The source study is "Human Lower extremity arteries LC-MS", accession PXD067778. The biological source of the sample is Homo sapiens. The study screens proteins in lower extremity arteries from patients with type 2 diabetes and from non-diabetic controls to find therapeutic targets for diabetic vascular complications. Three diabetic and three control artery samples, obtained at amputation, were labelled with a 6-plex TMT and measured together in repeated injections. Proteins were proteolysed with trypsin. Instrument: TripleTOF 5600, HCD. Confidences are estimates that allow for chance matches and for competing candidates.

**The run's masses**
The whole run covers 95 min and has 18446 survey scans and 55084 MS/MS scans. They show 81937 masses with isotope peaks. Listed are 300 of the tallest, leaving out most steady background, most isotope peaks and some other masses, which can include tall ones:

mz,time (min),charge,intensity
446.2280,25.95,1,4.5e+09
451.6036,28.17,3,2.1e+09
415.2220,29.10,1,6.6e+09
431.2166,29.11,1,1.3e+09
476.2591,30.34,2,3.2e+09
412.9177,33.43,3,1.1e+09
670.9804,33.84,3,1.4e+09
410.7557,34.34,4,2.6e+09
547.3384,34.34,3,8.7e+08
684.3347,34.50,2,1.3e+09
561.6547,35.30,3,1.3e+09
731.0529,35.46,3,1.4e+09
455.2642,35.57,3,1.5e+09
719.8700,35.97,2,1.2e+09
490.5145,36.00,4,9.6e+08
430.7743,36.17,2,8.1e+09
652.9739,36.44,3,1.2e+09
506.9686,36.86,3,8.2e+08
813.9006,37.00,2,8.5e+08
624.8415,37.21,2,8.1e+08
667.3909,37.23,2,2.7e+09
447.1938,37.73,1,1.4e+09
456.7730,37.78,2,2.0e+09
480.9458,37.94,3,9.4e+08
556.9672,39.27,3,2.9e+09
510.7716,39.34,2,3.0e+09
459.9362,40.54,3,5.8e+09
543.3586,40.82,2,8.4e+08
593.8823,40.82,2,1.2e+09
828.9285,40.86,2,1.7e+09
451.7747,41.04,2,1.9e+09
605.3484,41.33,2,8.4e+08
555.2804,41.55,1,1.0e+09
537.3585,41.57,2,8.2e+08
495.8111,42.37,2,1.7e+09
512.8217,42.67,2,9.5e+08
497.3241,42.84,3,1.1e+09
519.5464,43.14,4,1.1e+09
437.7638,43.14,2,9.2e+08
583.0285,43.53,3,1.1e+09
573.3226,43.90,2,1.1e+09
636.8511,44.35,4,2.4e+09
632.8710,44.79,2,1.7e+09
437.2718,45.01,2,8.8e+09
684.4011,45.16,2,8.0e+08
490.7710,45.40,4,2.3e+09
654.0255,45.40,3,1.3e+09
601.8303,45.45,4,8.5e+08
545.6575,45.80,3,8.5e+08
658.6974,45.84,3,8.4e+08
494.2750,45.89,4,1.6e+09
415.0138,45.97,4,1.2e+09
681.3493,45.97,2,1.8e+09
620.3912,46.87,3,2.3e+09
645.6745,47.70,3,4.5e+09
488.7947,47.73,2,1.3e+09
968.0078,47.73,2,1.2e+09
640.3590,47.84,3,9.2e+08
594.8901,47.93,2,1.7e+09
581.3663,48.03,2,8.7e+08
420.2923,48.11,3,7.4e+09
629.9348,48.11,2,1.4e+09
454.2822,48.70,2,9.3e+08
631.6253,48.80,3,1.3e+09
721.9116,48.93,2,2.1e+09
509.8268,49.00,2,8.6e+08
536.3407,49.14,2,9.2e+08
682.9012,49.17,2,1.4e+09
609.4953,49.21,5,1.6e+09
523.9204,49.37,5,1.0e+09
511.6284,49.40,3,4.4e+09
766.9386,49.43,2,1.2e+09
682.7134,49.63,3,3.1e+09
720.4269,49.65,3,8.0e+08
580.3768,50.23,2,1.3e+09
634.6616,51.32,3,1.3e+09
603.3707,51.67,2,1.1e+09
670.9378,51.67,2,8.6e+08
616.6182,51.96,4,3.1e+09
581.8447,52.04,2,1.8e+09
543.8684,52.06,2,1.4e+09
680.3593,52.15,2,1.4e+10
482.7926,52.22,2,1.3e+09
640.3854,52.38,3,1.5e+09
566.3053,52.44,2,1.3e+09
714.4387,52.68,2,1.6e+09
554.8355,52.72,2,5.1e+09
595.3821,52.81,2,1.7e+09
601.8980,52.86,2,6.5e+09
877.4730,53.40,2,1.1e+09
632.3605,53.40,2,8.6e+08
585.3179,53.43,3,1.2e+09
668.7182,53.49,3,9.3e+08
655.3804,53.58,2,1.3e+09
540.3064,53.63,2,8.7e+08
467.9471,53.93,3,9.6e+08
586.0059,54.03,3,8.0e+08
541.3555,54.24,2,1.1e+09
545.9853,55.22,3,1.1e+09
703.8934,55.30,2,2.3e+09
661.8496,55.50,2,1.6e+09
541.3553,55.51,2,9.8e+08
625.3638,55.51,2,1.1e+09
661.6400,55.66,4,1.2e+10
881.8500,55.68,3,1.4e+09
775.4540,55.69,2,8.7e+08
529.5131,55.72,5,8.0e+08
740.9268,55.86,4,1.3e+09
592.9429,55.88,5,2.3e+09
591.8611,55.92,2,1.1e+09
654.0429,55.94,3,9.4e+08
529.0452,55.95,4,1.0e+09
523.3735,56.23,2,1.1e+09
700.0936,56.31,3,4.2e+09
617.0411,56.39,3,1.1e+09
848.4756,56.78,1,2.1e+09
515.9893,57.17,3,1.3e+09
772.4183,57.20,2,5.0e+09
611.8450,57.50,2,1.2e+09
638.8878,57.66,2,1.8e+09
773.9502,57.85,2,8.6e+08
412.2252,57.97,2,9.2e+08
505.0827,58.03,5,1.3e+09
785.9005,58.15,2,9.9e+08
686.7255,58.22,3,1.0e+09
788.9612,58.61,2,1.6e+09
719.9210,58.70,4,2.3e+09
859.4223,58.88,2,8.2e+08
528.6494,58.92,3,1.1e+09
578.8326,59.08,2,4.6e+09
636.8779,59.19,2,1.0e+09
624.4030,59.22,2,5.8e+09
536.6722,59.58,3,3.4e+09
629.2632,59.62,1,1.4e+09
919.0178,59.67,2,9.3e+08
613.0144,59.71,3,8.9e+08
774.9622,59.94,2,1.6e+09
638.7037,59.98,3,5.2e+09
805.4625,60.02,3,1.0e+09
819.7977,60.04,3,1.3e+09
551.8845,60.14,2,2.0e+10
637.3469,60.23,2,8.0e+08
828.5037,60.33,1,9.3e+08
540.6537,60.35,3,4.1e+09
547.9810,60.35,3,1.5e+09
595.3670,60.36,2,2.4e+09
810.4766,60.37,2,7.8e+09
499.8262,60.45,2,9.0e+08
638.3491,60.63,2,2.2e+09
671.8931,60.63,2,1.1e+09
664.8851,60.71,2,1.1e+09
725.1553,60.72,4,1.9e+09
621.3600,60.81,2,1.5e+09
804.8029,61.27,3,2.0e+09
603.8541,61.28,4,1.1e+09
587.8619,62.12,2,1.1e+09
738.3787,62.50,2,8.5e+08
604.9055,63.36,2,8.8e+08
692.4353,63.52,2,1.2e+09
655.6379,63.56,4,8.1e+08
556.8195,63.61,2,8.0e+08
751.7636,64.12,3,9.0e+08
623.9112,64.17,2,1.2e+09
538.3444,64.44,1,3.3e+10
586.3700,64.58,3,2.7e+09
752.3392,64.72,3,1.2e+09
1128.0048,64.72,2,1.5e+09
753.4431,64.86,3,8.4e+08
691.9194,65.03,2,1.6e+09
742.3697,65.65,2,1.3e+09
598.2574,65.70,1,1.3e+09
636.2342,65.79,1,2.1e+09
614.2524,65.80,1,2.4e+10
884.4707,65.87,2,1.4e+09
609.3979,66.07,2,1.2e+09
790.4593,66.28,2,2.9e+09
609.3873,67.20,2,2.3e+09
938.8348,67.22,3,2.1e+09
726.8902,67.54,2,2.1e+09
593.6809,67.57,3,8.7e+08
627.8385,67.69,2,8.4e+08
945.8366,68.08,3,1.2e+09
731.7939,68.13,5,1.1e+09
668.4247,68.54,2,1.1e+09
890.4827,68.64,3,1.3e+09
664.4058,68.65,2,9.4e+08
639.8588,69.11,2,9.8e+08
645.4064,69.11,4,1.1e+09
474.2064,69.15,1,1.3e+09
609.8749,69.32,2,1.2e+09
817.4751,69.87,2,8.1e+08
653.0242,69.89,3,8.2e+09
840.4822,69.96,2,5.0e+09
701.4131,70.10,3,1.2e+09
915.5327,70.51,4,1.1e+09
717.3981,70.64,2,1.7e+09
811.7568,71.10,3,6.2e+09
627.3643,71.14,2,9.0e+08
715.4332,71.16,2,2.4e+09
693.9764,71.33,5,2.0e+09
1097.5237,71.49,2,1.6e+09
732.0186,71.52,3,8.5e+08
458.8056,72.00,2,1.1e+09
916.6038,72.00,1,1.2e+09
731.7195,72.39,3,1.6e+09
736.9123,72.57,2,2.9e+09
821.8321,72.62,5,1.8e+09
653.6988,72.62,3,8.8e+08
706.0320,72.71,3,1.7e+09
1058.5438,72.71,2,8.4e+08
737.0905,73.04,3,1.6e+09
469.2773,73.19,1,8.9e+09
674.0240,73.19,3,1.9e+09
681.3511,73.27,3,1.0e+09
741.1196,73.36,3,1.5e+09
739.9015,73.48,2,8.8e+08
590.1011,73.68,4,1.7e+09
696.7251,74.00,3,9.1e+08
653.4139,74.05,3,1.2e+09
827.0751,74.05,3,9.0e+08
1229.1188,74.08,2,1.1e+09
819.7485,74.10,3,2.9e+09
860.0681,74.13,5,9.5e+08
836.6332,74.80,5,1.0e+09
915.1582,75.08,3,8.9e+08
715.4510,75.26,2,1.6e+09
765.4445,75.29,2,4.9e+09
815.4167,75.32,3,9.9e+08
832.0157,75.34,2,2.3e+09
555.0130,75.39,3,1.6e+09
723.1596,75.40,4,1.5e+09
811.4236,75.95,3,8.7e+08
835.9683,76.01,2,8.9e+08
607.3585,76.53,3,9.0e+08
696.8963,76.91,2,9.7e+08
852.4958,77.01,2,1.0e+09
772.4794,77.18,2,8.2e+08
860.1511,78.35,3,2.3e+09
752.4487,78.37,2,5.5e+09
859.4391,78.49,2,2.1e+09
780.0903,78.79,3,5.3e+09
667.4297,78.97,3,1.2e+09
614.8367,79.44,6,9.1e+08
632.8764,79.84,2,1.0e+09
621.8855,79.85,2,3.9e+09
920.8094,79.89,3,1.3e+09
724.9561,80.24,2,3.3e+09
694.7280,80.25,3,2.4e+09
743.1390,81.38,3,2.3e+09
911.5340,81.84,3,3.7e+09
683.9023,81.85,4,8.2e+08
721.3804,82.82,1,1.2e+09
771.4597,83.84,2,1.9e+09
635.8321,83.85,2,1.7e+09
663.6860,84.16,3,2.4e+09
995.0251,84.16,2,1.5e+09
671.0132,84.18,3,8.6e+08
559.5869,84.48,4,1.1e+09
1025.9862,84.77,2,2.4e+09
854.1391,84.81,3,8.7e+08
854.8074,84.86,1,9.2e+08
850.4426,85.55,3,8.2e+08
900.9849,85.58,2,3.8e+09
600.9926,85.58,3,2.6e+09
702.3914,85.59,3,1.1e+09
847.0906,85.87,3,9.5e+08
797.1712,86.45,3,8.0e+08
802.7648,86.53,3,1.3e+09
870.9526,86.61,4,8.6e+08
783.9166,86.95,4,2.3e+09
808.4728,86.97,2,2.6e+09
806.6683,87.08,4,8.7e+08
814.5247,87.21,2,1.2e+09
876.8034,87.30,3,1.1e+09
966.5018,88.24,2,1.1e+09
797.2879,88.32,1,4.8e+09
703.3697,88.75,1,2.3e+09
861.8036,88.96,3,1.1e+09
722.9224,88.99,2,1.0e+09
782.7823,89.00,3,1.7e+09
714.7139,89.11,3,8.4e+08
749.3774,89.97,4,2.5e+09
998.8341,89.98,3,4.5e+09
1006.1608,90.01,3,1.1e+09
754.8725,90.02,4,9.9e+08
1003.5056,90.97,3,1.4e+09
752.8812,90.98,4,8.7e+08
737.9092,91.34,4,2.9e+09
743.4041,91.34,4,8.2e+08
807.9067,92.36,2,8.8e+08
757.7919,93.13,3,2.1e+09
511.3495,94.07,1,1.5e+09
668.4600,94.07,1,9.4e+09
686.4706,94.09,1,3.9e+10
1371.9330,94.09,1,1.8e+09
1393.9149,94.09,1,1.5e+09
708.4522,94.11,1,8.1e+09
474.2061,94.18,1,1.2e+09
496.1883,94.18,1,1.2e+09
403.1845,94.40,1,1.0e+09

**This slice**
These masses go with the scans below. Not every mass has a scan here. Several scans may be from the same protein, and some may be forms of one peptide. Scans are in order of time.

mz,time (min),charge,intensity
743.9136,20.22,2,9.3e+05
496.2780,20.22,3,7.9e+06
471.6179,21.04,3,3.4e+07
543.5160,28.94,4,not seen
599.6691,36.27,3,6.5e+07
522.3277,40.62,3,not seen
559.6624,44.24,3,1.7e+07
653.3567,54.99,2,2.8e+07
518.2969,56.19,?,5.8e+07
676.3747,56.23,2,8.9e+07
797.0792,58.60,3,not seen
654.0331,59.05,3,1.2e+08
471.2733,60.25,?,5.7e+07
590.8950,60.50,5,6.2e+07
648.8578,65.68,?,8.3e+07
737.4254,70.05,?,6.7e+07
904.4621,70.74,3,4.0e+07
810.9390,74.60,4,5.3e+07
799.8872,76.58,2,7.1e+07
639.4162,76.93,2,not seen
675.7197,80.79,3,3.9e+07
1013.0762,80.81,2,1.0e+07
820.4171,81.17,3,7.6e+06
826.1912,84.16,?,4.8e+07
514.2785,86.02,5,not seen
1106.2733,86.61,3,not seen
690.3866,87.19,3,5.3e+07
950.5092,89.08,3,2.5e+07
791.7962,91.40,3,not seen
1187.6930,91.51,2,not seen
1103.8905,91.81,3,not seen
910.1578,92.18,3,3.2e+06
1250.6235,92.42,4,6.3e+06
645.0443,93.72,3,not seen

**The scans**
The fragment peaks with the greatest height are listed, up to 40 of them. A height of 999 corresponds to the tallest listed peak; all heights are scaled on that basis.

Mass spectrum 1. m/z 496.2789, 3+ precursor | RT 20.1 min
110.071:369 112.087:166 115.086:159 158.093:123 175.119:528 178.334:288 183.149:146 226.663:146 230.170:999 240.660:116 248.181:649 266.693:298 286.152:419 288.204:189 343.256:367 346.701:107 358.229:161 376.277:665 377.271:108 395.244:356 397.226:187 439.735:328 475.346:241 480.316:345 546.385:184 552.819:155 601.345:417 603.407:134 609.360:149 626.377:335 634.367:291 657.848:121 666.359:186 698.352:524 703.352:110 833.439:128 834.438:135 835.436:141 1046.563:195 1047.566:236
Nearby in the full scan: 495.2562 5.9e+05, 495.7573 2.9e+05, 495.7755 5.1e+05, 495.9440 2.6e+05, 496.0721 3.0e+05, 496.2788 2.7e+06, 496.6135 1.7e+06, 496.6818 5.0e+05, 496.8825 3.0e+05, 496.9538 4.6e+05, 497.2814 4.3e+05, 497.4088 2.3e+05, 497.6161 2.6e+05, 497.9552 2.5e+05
Suggested sequence: [Acetyl]-SRPLSDQEK[TMT6plex]R
P(correct): 0.99
From: Glycogen phosphorylase, muscle form (PYGM, P11217)
Annotation: Imm-R-NH3 = 112.087, y1-NH3 = 158.093, y1 = 175.119, cleaved tag = 230.170, y2++ = 266.693, b2 = 286.152, y4++ = 395.244, y7++ = 552.819, y8++ = 601.345, b6 = 698.352

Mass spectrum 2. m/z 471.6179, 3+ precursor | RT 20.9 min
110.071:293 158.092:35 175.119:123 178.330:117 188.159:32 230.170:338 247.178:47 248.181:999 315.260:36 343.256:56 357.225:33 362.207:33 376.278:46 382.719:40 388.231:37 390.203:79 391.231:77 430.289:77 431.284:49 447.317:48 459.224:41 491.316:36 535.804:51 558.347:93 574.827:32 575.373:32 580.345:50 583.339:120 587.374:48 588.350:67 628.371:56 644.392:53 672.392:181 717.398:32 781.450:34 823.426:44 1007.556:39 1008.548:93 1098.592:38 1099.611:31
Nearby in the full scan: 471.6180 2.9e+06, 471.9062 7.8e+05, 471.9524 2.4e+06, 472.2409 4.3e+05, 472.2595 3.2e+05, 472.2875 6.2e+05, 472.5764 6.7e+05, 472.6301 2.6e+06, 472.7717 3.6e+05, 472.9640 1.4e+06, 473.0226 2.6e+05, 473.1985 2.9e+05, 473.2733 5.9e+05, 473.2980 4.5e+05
Suggested sequence: none found

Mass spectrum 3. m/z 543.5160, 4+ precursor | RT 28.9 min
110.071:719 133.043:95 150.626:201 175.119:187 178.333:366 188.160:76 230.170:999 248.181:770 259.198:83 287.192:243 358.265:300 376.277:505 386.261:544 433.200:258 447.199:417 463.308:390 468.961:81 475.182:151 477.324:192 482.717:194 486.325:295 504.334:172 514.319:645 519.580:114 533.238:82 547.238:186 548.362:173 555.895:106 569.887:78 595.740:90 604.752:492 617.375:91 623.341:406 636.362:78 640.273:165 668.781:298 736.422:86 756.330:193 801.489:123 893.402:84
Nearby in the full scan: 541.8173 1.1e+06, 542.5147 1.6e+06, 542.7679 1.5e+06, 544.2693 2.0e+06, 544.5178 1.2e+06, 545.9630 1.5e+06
Suggested sequence: [TMT6plex]-HNC[Carbamidomethyl]DHAEDAGVIC[Carbamidomethyl]SK[TMT6plex]
P(correct): 0.99
From: Scavenger receptor cysteine-rich type 1 protein M130 (CD163, Q86VB7)
Annotation: Imm-H = 110.071, Imm-C(cam) = 133.043, cleaved tag = 230.170, y1-H2O = 358.265, y1 = 376.277, b5++ = 447.199, y2 = 463.308, b6++ = 482.717, b7++ = 547.238, b8++ = 604.752, y3 = 623.341, b9++ = 640.273, b10++ = 668.781, y4 = 736.422, b4 = 756.330

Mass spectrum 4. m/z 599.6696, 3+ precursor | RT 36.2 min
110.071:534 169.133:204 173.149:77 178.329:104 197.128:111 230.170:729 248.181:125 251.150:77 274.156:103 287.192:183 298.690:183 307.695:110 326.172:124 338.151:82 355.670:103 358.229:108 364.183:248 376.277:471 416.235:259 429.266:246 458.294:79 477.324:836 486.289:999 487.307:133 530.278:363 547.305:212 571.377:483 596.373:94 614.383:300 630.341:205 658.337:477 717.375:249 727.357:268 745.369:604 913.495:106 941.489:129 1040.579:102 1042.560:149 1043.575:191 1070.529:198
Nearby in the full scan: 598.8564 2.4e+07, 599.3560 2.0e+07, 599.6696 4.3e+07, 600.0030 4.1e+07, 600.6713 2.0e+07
Suggested sequence: [TMT6plex]-GENQSPVELHTK[TMT6plex]
P(correct): 0.99
From: Carbonic anhydrase 3 (CA3, P07451)
Annotation: Imm-H = 110.071, internal PV-CO = 169.133, internal PV = 197.128, cleaved tag = 230.170, internal LH = 251.150, b1 = 287.192, y3-H2O++ = 298.690, y3++ = 307.695, internal PVE = 326.172, y1 = 376.277, b2 = 416.235, y2 = 477.324, b3 = 530.278, y3-H2O = 596.373, y3 = 614.383, a4 = 630.341, b4 = 658.337, a5 = 717.375, b5-H2O = 727.357, b5 = 745.369, a7 = 913.495, b7 = 941.489, b8 = 1070.529

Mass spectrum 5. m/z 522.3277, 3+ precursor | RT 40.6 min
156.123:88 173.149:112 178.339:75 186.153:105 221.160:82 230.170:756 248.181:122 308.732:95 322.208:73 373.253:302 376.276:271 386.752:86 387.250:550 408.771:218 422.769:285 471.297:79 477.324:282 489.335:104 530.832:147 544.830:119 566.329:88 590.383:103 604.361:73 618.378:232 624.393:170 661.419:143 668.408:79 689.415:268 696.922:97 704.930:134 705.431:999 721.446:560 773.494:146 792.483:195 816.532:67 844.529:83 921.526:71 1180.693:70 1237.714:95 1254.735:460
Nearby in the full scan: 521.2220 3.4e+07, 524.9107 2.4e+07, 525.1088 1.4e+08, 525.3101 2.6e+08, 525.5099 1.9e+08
Suggested sequence: [TMT6plex]-GK[TMT6plex]EAPFTK[TMT6plex]
P(correct): 0.99
From: Carbonic anhydrase 3 (CA3, P07451)
Annotation: cleaved tag = 230.170, y1 = 376.276, b3++ = 387.250, b4++ = 422.769, b5++ = 471.297, y2 = 477.324, b6++ = 544.830, y3 = 624.393, y4 = 721.446, b3 = 773.494, y5 = 792.483, a4 = 816.532, b4 = 844.529, y6 = 921.526

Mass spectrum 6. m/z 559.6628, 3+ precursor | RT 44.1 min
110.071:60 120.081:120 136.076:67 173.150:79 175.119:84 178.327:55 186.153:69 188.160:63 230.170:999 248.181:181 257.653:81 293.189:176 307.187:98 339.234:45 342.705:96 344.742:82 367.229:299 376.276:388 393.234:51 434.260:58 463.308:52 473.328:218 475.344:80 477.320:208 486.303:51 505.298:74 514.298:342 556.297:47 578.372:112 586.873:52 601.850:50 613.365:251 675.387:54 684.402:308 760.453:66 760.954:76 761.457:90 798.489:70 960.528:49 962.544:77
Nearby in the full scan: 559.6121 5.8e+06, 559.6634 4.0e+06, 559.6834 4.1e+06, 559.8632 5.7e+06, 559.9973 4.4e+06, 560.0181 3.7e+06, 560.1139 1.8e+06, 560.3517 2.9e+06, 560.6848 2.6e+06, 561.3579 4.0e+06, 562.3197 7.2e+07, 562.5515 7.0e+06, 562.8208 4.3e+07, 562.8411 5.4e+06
Suggested sequence: [TMT6plex]-HFVALSTNTTK[TMT6plex]
P(correct): 0.99
From: Glucose-6-phosphate isomerase (GPI, P06744)
Annotation: Imm-H = 110.071, Imm-F = 120.081, cleaved tag = 230.170, b2++ = 257.653, b3++ = 307.187, a1 = 339.234, b4++ = 342.705, b1 = 367.229, y1 = 376.276, y2 = 477.320, a2 = 486.303, b2 = 514.298, y3 = 578.372, b3 = 613.365, y4-NH3 = 675.387, b4 = 684.402

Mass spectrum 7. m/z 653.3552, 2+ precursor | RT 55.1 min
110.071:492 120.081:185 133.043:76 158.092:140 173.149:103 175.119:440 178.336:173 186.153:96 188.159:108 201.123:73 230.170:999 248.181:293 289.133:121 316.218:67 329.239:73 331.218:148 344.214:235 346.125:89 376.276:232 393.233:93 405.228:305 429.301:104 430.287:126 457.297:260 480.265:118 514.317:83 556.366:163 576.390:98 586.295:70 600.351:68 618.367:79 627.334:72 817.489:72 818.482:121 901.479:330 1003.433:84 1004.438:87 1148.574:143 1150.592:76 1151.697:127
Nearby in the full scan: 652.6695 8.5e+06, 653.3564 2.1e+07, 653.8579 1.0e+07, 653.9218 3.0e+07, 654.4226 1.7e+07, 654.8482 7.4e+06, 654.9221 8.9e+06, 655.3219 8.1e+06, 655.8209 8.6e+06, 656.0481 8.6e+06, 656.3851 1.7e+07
Suggested sequence: [TMT6plex]-NLVTEDVMR
P(correct): 0.99
From: Glucose-6-phosphate isomerase (GPI, P06744)
Annotation: y1-NH3 = 158.092, y1 = 175.119, cleaved tag = 230.170, y2-NH3 = 289.133, a1 = 316.218, b1 = 344.214, internal TED = 346.125, y3 = 405.228, a2 = 429.301, b2 = 457.297, b3 = 556.366, b6 = 901.479

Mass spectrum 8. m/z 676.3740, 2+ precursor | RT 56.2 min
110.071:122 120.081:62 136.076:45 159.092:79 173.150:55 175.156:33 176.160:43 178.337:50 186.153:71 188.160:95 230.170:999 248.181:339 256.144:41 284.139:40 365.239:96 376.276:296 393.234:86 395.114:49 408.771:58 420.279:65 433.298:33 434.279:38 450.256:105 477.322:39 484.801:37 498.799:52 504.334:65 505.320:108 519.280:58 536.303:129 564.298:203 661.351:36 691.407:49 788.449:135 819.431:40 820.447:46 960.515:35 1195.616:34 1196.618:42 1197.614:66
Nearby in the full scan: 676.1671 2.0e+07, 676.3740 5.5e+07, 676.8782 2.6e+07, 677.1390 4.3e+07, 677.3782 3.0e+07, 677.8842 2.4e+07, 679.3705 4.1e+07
Suggested sequence: [TMT6plex]-YGNPWEK[TMT6plex]
P(correct): 0.99
From: Glycogen phosphorylase, muscle form (PYGM, P11217) (or a close relative)
Annotation: Imm-Y = 136.076, Imm-W = 159.092, cleaved tag = 230.170, a1 = 365.239, y1 = 376.276, b1 = 393.234, b2 = 450.256, y2 = 505.320, a3 = 536.303, b3 = 564.298, b4 = 661.351, y4 = 788.449

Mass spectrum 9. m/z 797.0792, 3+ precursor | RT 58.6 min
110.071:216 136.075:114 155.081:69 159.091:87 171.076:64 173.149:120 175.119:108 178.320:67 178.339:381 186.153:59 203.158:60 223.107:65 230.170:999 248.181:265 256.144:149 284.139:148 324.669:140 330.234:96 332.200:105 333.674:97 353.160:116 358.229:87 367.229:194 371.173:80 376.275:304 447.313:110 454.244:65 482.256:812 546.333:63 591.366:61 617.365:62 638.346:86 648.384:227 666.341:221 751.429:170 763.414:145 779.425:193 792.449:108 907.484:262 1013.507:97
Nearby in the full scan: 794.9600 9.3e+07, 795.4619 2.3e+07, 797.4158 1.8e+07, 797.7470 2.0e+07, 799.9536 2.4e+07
Suggested sequence: [TMT6plex]-HDPSLQPWSVSYDGGSAK[TMT6plex]
P(correct): 0.99
From: Carbonic anhydrase 3 (CA3, P07451)
Annotation: Imm-H = 110.071, Imm-Y = 136.075, Imm-W = 159.091, cleaved tag = 230.170, internal PW-CO = 256.144, internal PW = 284.139, b4-H2O++ = 324.669, b4++ = 333.674, internal PWS-H2O = 353.160, b1 = 367.229, internal PWS = 371.173, y1 = 376.275, y2 = 447.313, b6++ = 454.244, b2 = 482.256, y4 = 591.366, a4 = 638.346, y5 = 648.384, b4 = 666.341, a5 = 751.429, y6 = 763.414, b5 = 779.425, b6 = 907.484, y8 = 1013.507

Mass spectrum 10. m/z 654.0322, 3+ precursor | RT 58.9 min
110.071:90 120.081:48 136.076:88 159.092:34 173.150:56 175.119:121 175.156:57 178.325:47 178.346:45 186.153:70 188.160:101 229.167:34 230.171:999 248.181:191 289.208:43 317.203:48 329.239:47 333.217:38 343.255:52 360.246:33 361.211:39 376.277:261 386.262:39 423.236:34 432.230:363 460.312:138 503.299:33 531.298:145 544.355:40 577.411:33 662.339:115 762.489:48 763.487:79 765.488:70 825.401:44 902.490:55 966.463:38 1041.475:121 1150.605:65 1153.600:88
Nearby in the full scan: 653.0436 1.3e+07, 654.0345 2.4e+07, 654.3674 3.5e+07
Suggested sequence: [TMT6plex]-SDVMYTDWK[TMT6plex]K[TMT6plex]
P(correct): 0.99
From: Alpha-1-acid glycoprotein 2 (ORM2, P19652)
Annotation: Imm-Y = 136.076, Imm-W = 159.092, cleaved tag = 230.171, a1 = 289.208, b1 = 317.203, y1 = 376.277, b2 = 432.230, y3++ = 460.312, a3 = 503.299, b3 = 531.298, b4 = 662.339, b5 = 825.401, b7 = 1041.475

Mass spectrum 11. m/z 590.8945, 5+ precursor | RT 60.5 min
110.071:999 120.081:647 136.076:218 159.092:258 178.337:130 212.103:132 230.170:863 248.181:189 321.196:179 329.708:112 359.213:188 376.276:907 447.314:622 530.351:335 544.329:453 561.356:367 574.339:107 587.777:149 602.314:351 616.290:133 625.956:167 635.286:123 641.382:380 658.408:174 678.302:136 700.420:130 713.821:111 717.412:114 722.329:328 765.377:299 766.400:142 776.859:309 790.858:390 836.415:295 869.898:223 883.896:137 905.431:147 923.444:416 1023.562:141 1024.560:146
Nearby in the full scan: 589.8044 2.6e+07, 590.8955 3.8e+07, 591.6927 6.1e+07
Suggested sequence: [TMT6plex]-EWGYASHNGPDHWHELFPNAK[TMT6plex]
P(correct): 0.99
From: Carbonic anhydrase 3 (CA3, P07451)
Annotation: Imm-H = 110.071, Imm-F = 120.081, Imm-Y = 136.076, Imm-W = 159.092, internal PN = 212.103, cleaved tag = 230.170, y4-NH3++ = 321.196, y4++ = 329.708, b1 = 359.213, y1 = 376.276, y2 = 447.314, y3-NH3 = 544.329, y3 = 561.356, b8++ = 587.777, b3 = 602.314, b9++ = 616.290, b14+++ = 635.286, y4-NH3 = 641.382, y4 = 658.408, b15+++ = 678.302, b11-NH3++ = 713.821, b11++ = 722.329, b4 = 765.377, b12++ = 790.858, b5 = 836.415, b13++ = 883.896, b6-H2O = 905.431, b6 = 923.444

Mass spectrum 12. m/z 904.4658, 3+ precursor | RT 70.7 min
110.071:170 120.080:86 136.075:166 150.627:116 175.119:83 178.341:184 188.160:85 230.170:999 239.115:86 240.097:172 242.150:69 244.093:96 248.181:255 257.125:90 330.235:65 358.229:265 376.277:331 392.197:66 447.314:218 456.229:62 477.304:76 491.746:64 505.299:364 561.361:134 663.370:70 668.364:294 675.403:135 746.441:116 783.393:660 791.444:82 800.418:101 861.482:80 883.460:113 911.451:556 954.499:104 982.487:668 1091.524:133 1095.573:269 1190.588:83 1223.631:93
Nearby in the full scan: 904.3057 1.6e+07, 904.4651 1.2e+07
Suggested sequence: [TMT6plex]-QFYDQALQQAVVDDDANNAK[TMT6plex]
P(correct): 0.99
From: CD81 antigen (CD81, P60033)
Annotation: Imm-F = 120.080, Imm-Y = 136.075, cleaved tag = 230.170, internal LQ = 242.150, internal DQ = 244.093, internal QQ = 257.125, a1 = 330.235, b1 = 358.229, y1 = 376.277, y2 = 447.314, a2 = 477.304, b2 = 505.299, y3 = 561.361, b3 = 668.364, y4 = 675.403, y5 = 746.441, b4 = 783.393, a5 = 883.460, b5 = 911.451, a6 = 954.499, b6 = 982.487, y8 = 1091.524, b7 = 1095.573, y9 = 1190.588, b8 = 1223.631

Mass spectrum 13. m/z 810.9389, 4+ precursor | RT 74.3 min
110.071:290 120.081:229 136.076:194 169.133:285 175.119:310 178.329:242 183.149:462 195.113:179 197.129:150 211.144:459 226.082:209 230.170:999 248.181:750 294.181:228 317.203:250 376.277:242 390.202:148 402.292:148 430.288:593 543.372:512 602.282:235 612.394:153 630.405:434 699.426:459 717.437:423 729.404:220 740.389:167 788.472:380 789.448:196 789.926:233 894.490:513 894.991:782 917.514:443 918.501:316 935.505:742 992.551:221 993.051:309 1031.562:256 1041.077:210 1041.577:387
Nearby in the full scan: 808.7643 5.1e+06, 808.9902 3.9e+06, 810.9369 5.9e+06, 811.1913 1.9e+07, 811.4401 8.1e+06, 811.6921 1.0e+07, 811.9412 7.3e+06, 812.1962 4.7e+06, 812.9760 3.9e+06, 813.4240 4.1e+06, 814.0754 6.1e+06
Suggested sequence: [TMT6plex]-SLLSSAENEPPVPLVSNWRPPQPINNR
P(correct): 0.99
From: Carbonic anhydrase 3 (CA3, P07451)
Annotation: internal PV-CO = 169.133, y1 = 175.119, internal PL-CO = 183.149, internal PP = 195.113, internal PV = 197.129, internal PL = 211.144, cleaved tag = 230.170, internal PPV = 294.181, b1 = 317.203, a2 = 402.292, b2 = 430.288, b3 = 543.372, b4-H2O = 612.394, b4 = 630.405, b5-H2O = 699.426, b5 = 717.437, b6 = 788.472, y15++ = 894.490, y15++ isotope = 894.991, b7 = 917.514, y8 = 935.505, y17++ = 992.551, y17++ isotope = 993.051, b8 = 1031.562, y18++ = 1041.077, y18++ isotope = 1041.577

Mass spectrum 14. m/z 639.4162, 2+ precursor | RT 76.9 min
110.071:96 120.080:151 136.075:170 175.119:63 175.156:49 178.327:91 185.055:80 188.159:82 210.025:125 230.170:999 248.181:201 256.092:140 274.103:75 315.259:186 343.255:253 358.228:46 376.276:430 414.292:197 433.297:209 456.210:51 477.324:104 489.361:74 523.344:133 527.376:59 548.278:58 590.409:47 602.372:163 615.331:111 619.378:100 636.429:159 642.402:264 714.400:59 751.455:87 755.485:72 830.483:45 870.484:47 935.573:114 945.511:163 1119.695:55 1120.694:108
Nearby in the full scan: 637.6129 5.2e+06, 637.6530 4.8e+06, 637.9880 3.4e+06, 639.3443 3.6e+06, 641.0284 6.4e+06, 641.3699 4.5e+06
Suggested sequence: [TMT6plex]-IAIDLFK[TMT6plex]
P(correct): 0.99
From: Heparin cofactor 2 (SERPIND1, P05546)
Annotation: Imm-F = 120.080, cleaved tag = 230.170, a1 = 315.259, b1 = 343.255, y1 = 376.276, b2 = 414.292, y2 = 523.344, b3 = 527.376, y3 = 636.429, b4 = 642.402, y4 = 751.455, b5 = 755.485, y6 = 935.573

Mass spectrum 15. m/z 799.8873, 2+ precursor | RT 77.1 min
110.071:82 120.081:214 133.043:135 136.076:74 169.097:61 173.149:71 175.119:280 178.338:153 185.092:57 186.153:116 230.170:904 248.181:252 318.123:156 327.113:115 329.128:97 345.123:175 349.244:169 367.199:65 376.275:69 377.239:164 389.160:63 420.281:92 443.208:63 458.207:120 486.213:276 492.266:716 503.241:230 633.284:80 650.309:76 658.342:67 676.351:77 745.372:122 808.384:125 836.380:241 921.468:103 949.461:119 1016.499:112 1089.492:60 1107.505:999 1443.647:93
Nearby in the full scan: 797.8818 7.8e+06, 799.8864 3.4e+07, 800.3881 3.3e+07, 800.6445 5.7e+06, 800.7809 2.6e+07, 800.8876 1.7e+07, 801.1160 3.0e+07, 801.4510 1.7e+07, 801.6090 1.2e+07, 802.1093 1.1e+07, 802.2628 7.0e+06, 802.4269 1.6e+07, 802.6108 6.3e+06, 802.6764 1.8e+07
Suggested sequence: [TMT6plex]-FDPSC[Carbamidomethyl]LFPAC[Carbamidomethyl]R
P(correct): 0.99
From: Carbonic anhydrase 3 (CA3, P07451)
Annotation: Imm-F = 120.081, Imm-C(cam) = 133.043, internal PA = 169.097, y1 = 175.119, internal PS = 185.092, cleaved tag = 230.170, y2-NH3 = 318.123, internal PSC[Carbamidomethyl]-H2O = 327.113, internal PAC[Carbamidomethyl] = 329.128, internal PSC[Carbamidomethyl] = 345.123, a1 = 349.244, b1 = 377.239, y3-NH3 = 389.160, internal PSC[Carbamidomethyl]L = 458.207, y4-NH3 = 486.213, b2 = 492.266, y4 = 503.241, y5-NH3 = 633.284, y5 = 650.309, b4-H2O = 658.342, b4 = 676.351, a5 = 808.384, b5 = 836.380, a6 = 921.468, b6 = 949.461, y9-H2O = 1089.492, y9 = 1107.505

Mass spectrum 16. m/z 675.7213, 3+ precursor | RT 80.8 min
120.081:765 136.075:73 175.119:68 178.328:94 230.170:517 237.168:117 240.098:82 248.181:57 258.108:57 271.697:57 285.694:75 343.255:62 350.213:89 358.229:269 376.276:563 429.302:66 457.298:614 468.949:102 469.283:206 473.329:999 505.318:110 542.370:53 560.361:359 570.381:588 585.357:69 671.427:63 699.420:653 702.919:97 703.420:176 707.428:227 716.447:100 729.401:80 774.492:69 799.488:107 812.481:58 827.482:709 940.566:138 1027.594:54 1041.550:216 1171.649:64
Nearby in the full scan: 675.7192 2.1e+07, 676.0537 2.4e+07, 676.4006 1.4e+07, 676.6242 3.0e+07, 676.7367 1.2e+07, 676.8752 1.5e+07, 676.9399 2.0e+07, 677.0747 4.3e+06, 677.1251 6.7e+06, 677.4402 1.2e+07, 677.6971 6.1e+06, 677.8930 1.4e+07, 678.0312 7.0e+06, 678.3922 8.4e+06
Suggested sequence: [TMT6plex]-QVIEQLSSGFFSPK[TMT6plex]
P(correct): 0.99
From: Glycogen phosphorylase, muscle form (PYGM, P11217)
Annotation: Imm-F = 120.081, cleaved tag = 230.170, y2++ = 237.168, internal EQ-H2O = 240.098, internal EQ = 258.108, b1 = 358.229, y1 = 376.276, a2 = 429.302, b2 = 457.298, y2 = 473.329, y3 = 560.361, b3 = 570.381, a4 = 671.427, b4 = 699.420, y4 = 707.428, a5 = 799.488, b5 = 827.482, b6 = 940.566, b7 = 1027.594, b9 = 1171.649

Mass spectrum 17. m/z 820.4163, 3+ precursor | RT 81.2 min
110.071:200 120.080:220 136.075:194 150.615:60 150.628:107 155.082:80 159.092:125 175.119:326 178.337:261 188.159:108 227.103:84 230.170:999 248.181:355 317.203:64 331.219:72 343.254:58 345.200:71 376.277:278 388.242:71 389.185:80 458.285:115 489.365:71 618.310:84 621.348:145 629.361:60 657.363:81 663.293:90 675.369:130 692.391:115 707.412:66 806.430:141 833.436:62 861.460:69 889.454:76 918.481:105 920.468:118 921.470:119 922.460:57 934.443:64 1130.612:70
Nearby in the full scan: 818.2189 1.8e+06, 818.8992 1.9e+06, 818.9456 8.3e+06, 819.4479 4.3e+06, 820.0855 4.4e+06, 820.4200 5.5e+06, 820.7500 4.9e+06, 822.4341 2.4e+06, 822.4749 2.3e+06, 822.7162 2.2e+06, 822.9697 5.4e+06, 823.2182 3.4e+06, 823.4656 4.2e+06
Suggested sequence: [TMT6plex]-ASWTWGPEGQGAILLVNC[Carbamidomethyl]DR
P(correct): 0.90
From: Protein-arginine deiminase type-2 (PADI2, Q9Y2J8)
Annotation: Imm-W = 159.092, y1 = 175.119, cleaved tag = 230.170, b2 = 388.242, b4-H2O = 657.363, y5 = 663.293, b4 = 675.369, b5 = 861.460, y7 = 889.454, b6 = 918.481, y17-H2O++ = 934.443, y10 = 1130.612
Probable co-eluting peptide: [TMT6plex]-DLYANNVLSGGTTMYPGIADR (3+, m/z 819.75): b2 = 458.285, b3 = 621.348, b4 = 692.391, b5 = 806.430, b6 = 920.468

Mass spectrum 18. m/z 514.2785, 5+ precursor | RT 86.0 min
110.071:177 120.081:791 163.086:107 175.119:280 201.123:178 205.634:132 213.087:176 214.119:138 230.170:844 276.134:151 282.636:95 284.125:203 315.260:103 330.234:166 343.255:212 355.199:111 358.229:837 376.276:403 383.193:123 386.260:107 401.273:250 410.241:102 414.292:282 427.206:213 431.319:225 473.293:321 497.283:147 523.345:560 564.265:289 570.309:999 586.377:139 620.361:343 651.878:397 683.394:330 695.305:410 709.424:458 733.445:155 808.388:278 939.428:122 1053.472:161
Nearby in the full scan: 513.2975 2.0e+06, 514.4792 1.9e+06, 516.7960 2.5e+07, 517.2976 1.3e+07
Suggested sequence: [TMT6plex]-QPDLFK[TMT6plex]DIVNMLMHHDR
P(correct): 0.99
From: Glycogen phosphorylase, muscle form (PYGM, P11217)
Annotation: Imm-H = 110.071, Imm-F = 120.081, y1 = 175.119, internal PD = 213.087, internal VN = 214.119, cleaved tag = 230.170, y4++ = 282.636, a1 = 330.234, b1 = 358.229, y3 = 427.206, internal K[TMT6plex]D = 473.293, y4 = 564.265, b3 = 570.309, internal K[TMT6plex]DI = 586.377, internal FK[TMT6plex]D = 620.361, b7++ = 651.878, b4 = 683.394, y5 = 695.305, internal DLFK[TMT6plex] = 733.445, y6 = 808.388, y7 = 939.428, y8 = 1053.472

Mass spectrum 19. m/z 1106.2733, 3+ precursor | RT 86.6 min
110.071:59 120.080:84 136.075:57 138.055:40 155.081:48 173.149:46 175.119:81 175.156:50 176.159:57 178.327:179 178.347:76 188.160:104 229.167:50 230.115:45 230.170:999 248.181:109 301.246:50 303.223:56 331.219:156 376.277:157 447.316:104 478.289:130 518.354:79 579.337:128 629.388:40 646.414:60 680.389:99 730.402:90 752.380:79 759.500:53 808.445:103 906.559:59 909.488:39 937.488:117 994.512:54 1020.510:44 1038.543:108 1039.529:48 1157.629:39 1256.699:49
Suggested sequence: [TMT6plex]-TFTTQETITNAETAK[TMT6plex]EWFLQAAK[TMT6plex]
P(correct): 0.99
From: Glucose-6-phosphate isomerase (GPI, P06744)
Annotation: Imm-F = 120.080, cleaved tag = 230.170, a1 = 303.223, b1 = 331.219, y1 = 376.277, y2 = 447.316, b2 = 478.289, y3 = 518.354, b3 = 579.337, y4-NH3 = 629.388, y4 = 646.414, b4 = 680.389, y5 = 759.500, b5 = 808.445, y6 = 906.559, a6 = 909.488, b6 = 937.488, b7-H2O = 1020.510, b7 = 1038.543

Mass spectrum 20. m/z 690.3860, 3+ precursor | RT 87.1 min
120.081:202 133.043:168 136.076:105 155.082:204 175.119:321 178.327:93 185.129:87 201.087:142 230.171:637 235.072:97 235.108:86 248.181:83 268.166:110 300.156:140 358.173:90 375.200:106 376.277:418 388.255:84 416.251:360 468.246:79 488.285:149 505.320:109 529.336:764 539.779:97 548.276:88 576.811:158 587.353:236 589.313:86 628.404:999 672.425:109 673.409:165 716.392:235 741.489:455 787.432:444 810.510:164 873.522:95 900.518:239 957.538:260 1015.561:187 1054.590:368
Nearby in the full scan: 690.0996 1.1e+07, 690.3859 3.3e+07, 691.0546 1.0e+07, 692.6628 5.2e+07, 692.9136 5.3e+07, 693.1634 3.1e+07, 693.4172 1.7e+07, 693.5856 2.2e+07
Suggested sequence: [TMT6plex]-WLVLC[Carbamidomethyl]NPGLAEVIAER
P(correct): 0.99
From: Glycogen phosphorylase, muscle form (PYGM, P11217)
Annotation: Imm-C(cam) = 133.043, internal PG = 155.082, y1 = 175.119, internal LA = 185.129, internal AE = 201.087, cleaved tag = 230.171, internal PGL = 268.166, internal AEV = 300.156, y3-NH3 = 358.173, y3 = 375.200, a1 = 388.255, b1 = 416.251, internal PGLAE = 468.246, y4 = 488.285, b2 = 529.336, y5 = 587.353, b3 = 628.404, y6 = 716.392, b4 = 741.489, y7 = 787.432, y8 = 900.518, y9 = 957.538, b6 = 1015.561, y10 = 1054.590

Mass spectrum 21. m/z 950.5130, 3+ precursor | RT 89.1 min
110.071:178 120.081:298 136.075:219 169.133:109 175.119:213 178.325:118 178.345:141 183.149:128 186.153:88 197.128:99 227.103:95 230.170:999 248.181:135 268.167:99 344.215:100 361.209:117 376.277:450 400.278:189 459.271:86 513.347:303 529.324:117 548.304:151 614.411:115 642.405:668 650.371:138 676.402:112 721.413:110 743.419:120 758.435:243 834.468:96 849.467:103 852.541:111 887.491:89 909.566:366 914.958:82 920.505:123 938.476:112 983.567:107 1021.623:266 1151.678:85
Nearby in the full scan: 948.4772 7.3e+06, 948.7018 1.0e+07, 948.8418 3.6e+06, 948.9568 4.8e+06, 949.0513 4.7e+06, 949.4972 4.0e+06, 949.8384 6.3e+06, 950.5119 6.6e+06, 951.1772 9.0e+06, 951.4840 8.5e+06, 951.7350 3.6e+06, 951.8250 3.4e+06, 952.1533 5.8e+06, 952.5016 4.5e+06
Suggested sequence: [TMT6plex]-GLLEPLGLEC[Carbamidomethyl]TFIDDISAYHK[TMT6plex]
P(correct): 0.90
From: Protein-arginine deiminase type-2 (PADI2, Q9Y2J8)
Annotation: Imm-H = 110.071, Imm-F = 120.081, Imm-Y = 136.075, cleaved tag = 230.170, internal PLG = 268.167, y1 = 376.277, b2 = 400.278, a4 = 614.411, b4 = 642.405, y3 = 676.402, y5 = 834.468, b6 = 852.541, b7 = 909.566

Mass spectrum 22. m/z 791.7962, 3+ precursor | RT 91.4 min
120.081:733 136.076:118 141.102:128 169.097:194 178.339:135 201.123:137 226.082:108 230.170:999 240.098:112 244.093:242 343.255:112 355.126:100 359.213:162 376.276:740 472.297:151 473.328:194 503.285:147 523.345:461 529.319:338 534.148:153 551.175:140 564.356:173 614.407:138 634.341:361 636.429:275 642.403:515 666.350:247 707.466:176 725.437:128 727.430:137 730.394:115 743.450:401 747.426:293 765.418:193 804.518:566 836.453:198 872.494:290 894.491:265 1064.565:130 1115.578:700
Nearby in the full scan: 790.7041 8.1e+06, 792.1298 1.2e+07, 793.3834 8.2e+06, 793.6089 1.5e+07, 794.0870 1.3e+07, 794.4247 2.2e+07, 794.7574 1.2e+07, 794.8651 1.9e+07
Suggested sequence: [TMT6plex]-ELGLTEQDIIDLPALFK[TMT6plex]
P(correct): 0.99
From: Protein-arginine deiminase type-2 (PADI2, Q9Y2J8)
Annotation: Imm-F = 120.081, internal PA-CO = 141.102, internal PA = 169.097, cleaved tag = 230.170, internal QD = 244.093, b1 = 359.213, y1 = 376.276, b2 = 472.297, y2 = 523.345, b3 = 529.319, y8-H2O++ = 564.356, a4 = 614.407, y3 = 636.429, b4 = 642.403, y4 = 707.466, b5-H2O = 725.437, b5 = 743.450, y5 = 804.518, b6 = 872.494, b8 = 1115.578

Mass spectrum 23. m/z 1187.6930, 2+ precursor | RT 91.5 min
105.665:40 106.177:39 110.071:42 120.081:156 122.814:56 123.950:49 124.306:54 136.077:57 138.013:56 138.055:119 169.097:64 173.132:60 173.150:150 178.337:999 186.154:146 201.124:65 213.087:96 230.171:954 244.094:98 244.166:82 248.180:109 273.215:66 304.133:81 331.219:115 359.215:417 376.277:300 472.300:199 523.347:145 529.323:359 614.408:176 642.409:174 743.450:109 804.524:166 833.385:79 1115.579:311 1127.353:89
Suggested sequence: [TMT6plex]-ELGLTEQDIIDLPALFK[TMT6plex] as its M+1 isotope
P(correct): 0.99
From: Protein-arginine deiminase type-2 (PADI2, Q9Y2J8)
Annotation: Imm-F = 120.081, cleaved tag = 230.171, a1 = 331.219, b1 = 359.215, y1 = 376.277, b2 = 472.300, y2 = 523.347, b3 = 529.323, a4 = 614.408, b4 = 642.409, b5 = 743.450, y5 = 804.524, b8 = 1115.579

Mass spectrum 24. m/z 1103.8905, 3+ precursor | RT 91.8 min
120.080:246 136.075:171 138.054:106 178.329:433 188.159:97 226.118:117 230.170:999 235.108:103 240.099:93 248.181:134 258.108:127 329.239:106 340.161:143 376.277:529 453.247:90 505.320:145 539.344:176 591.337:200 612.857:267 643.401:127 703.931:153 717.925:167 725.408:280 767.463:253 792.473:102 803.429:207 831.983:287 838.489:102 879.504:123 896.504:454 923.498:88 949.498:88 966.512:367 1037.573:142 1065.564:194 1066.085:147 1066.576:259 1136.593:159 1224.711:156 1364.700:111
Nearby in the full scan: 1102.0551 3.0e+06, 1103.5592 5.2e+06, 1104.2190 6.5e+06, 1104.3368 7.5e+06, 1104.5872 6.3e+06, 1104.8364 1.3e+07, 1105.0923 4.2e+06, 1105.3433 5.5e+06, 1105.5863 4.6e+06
Suggested sequence: EK[TMT6plex]LC[Carbamidomethyl]YVALDFEQEM[Oxidation]ATVASSSSLEK[TMT6plex]
P(correct): 0.90
From: POTE ankyrin domain family member F (POTEF, A5A3E0)
Annotation: Imm-F = 120.080, Imm-Y = 136.075, cleaved tag = 230.170, y1 = 376.277, b5-H2O++ = 453.247, y2 = 505.320, y5 = 792.473, y6 = 879.504, b5 = 923.498, y7-NH3 = 949.498, y8 = 1037.573

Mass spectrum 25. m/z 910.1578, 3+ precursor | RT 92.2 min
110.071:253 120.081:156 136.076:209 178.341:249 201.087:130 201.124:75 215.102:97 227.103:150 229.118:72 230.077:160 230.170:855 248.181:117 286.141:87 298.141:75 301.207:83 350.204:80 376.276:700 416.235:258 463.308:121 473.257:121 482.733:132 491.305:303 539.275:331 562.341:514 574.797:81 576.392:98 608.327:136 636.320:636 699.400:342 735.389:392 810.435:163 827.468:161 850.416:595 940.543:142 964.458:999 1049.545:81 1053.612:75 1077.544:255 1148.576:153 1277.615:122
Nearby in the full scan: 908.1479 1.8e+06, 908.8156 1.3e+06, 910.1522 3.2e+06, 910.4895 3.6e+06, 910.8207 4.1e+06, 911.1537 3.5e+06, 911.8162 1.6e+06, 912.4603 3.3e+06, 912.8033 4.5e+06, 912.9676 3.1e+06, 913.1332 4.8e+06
Suggested sequence: [TMT6plex]-ADGYVDNLAEAVDLLLQHADK[TMT6plex]
P(correct): 0.99
From: Phospholysine phosphohistidine inorganic pyrophosphate phosphatase (LHPP, Q9H008)
Annotation: Imm-H = 110.071, Imm-Y = 136.076, internal AE = 201.087, internal DL-CO = 201.124, internal VD = 215.102, internal DL = 229.118, internal DN = 230.077, cleaved tag = 230.170, internal AVD = 286.141, b1 = 301.207, y4++ = 350.204, y1 = 376.276, b2 = 416.235, b3 = 473.257, y2 = 491.305, y3 = 562.341, a4 = 608.327, b4 = 636.320, y4 = 699.400, b5 = 735.389, y5-NH3 = 810.435, b6 = 850.416, y6 = 940.543, b7 = 964.458, a8 = 1049.545, b8 = 1077.544, b9 = 1148.576, b10 = 1277.615

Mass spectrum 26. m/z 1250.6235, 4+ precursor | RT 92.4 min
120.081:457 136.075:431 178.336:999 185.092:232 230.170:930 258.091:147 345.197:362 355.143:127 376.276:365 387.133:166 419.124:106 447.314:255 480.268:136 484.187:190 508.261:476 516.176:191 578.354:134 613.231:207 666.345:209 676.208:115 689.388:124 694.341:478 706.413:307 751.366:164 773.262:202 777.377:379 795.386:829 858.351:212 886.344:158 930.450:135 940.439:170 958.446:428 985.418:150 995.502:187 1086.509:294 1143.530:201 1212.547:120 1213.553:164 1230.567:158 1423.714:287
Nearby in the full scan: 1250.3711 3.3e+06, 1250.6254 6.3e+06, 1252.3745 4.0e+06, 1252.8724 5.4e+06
Suggested sequence: [TMT6plex]-DYWTYQGSFTTPPC[Carbamidomethyl]EEC[Carbamidomethyl]IVWLLLK[TMT6plex]EPMTVSSDQMAK[TMT6plex] as its M+1 isotope
P(correct): 0.90
From: Carbonic anhydrase 3 (CA3, P07451)
Annotation: Imm-F = 120.081, Imm-Y = 136.075, cleaved tag = 230.170, internal PC[Carbamidomethyl] = 258.091, b1 = 345.197, internal PPC[Carbamidomethyl] = 355.143, y1 = 376.276, internal PC[Carbamidomethyl]E = 387.133, internal C[Carbamidomethyl]EE = 419.124, y2 = 447.314, a2 = 480.268, internal PPC[Carbamidomethyl]E = 484.187, b2 = 508.261, internal PC[Carbamidomethyl]EE = 516.176, y3 = 578.354, internal PPC[Carbamidomethyl]EE = 613.231, a3 = 666.345, internal PC[Carbamidomethyl]EEC[Carbamidomethyl] = 676.208, y4-NH3 = 689.388, b3 = 694.341, y4 = 706.413, internal PPC[Carbamidomethyl]EEC[Carbamidomethyl] = 773.262, b4-H2O = 777.377, b4 = 795.386, a5 = 930.450, b5-H2O = 940.439, b5 = 958.446, y7 = 995.502, b6 = 1086.509, b7 = 1143.530, b8-H2O = 1212.547, b8-H2O isotope = 1213.553, b8 = 1230.567, y11 = 1423.714

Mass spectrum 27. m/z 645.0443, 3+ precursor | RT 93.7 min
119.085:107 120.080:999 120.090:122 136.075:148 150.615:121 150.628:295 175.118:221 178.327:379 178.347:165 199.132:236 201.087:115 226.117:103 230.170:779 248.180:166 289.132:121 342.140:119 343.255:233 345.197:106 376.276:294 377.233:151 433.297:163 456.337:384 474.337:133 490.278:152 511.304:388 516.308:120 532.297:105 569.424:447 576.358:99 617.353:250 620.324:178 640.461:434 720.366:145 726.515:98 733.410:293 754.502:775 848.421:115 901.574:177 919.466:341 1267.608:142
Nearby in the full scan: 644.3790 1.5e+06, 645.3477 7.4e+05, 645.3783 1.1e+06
Suggested sequence: [TMT6plex]-ILLANFLAQTEALMR
P(correct): 0.99
From: Glucose-6-phosphate isomerase (GPI, P06744)
Annotation: Imm-F = 120.080, y1 = 175.118, internal EA = 201.087, cleaved tag = 230.170, y2-NH3 = 289.132, b1 = 343.255, b2 = 456.337, y4 = 490.278, b3 = 569.424, b4 = 640.461, y6 = 720.366, b5 = 754.502, y7 = 848.421, b6 = 901.574, y8 = 919.466

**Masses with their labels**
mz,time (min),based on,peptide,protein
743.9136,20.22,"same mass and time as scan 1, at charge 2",[Acetyl]-SRPLSDQEK[TMT6plex]R,PYGM
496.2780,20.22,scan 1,[Acetyl]-SRPLSDQEK[TMT6plex]R,PYGM
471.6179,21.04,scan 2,unlabelled,-
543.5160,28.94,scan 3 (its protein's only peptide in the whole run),[TMT6plex]-HNC[Carbamidomethyl]DHAEDAGVIC[Carbamidomethyl]SK[TMT6plex],CD163 (rests on one peptide)
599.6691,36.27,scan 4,[TMT6plex]-GENQSPVELHTK[TMT6plex],CA3
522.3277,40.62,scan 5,[TMT6plex]-GK[TMT6plex]EAPFTK[TMT6plex],CA3
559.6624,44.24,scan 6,[TMT6plex]-HFVALSTNTTK[TMT6plex],GPI
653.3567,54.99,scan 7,[TMT6plex]-NLVTEDVMR,GPI
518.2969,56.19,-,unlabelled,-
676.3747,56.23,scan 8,[TMT6plex]-YGNPWEK[TMT6plex],PYGM (or a close relative)
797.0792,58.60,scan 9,[TMT6plex]-HDPSLQPWSVSYDGGSAK[TMT6plex],CA3
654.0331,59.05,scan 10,[TMT6plex]-SDVMYTDWK[TMT6plex]K[TMT6plex],ORM2
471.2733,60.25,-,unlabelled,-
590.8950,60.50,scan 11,[TMT6plex]-EWGYASHNGPDHWHELFPNAK[TMT6plex],CA3
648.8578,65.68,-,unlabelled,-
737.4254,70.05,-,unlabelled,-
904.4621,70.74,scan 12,[TMT6plex]-QFYDQALQQAVVDDDANNAK[TMT6plex],CD81
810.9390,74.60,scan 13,[TMT6plex]-SLLSSAENEPPVPLVSNWRPPQPINNR,CA3
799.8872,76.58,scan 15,[TMT6plex]-FDPSC[Carbamidomethyl]LFPAC[Carbamidomethyl]R,CA3
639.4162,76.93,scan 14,[TMT6plex]-IAIDLFK[TMT6plex],SERPIND1
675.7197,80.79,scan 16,[TMT6plex]-QVIEQLSSGFFSPK[TMT6plex],PYGM
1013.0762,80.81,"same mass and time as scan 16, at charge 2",[TMT6plex]-QVIEQLSSGFFSPK[TMT6plex],PYGM
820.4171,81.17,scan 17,[TMT6plex]-ASWTWGPEGQGAILLVNC[Carbamidomethyl]DR,PADI2
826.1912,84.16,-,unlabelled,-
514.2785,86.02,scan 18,[TMT6plex]-QPDLFK[TMT6plex]DIVNMLMHHDR,PYGM
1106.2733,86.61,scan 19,[TMT6plex]-TFTTQETITNAETAK[TMT6plex]EWFLQAAK[TMT6plex],GPI
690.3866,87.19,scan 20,[TMT6plex]-WLVLC[Carbamidomethyl]NPGLAEVIAER,PYGM
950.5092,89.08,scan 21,[TMT6plex]-GLLEPLGLEC[Carbamidomethyl]TFIDDISAYHK[TMT6plex],PADI2
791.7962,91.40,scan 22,[TMT6plex]-ELGLTEQDIIDLPALFK[TMT6plex],PADI2
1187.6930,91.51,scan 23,[TMT6plex]-ELGLTEQDIIDLPALFK[TMT6plex] as its M+1 isotope,PADI2
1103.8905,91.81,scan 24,EK[TMT6plex]LC[Carbamidomethyl]YVALDFEQEM[Oxidation]ATVASSSSLEK[TMT6plex],POTEF
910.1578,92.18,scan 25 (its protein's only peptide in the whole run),[TMT6plex]-ADGYVDNLAEAVDLLLQHADK[TMT6plex],LHPP (rests on one peptide)
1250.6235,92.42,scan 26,[TMT6plex]-DYWTYQGSFTTPPC[Carbamidomethyl]EEC[Carbamidomethyl]IVWLLLK[TMT6plex]EPMTVSSDQMAK[TMT6plex] as its M+1 isotope,CA3
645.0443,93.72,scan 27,[TMT6plex]-ILLANFLAQTEALMR,GPI

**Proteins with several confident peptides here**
- Scans 1, 8, 16, 18 and 20: 5 peptides of Glycogen phosphorylase, muscle form (PYGM, P11217). These scans cover residues 2-11, 186-192, 492-507 and 741-771 of its 842 residues. 1 of the peptides could also come from a close relative.
- Scans 4, 5, 9, 11, 13, 15 and 26: 7 peptides of Carbonic anhydrase 3 (CA3, P07451). These scans cover residues 4-36, 40-57, 170-224 and 227-253 of its 260 residues.
- Scans 6, 7, 19 and 27: 4 peptides of Glucose-6-phosphate isomerase (GPI, P06744). These scans cover residues 58-66, 212-234, 242-252 and 424-438 of its 558 residues.
- Scans 17, 21, 22 and 23: 3 peptides of Protein-arginine deiminase type-2 (PADI2, Q9Y2J8). These scans cover residues 138-157, 558-574 and 620-640 of its 665 residues.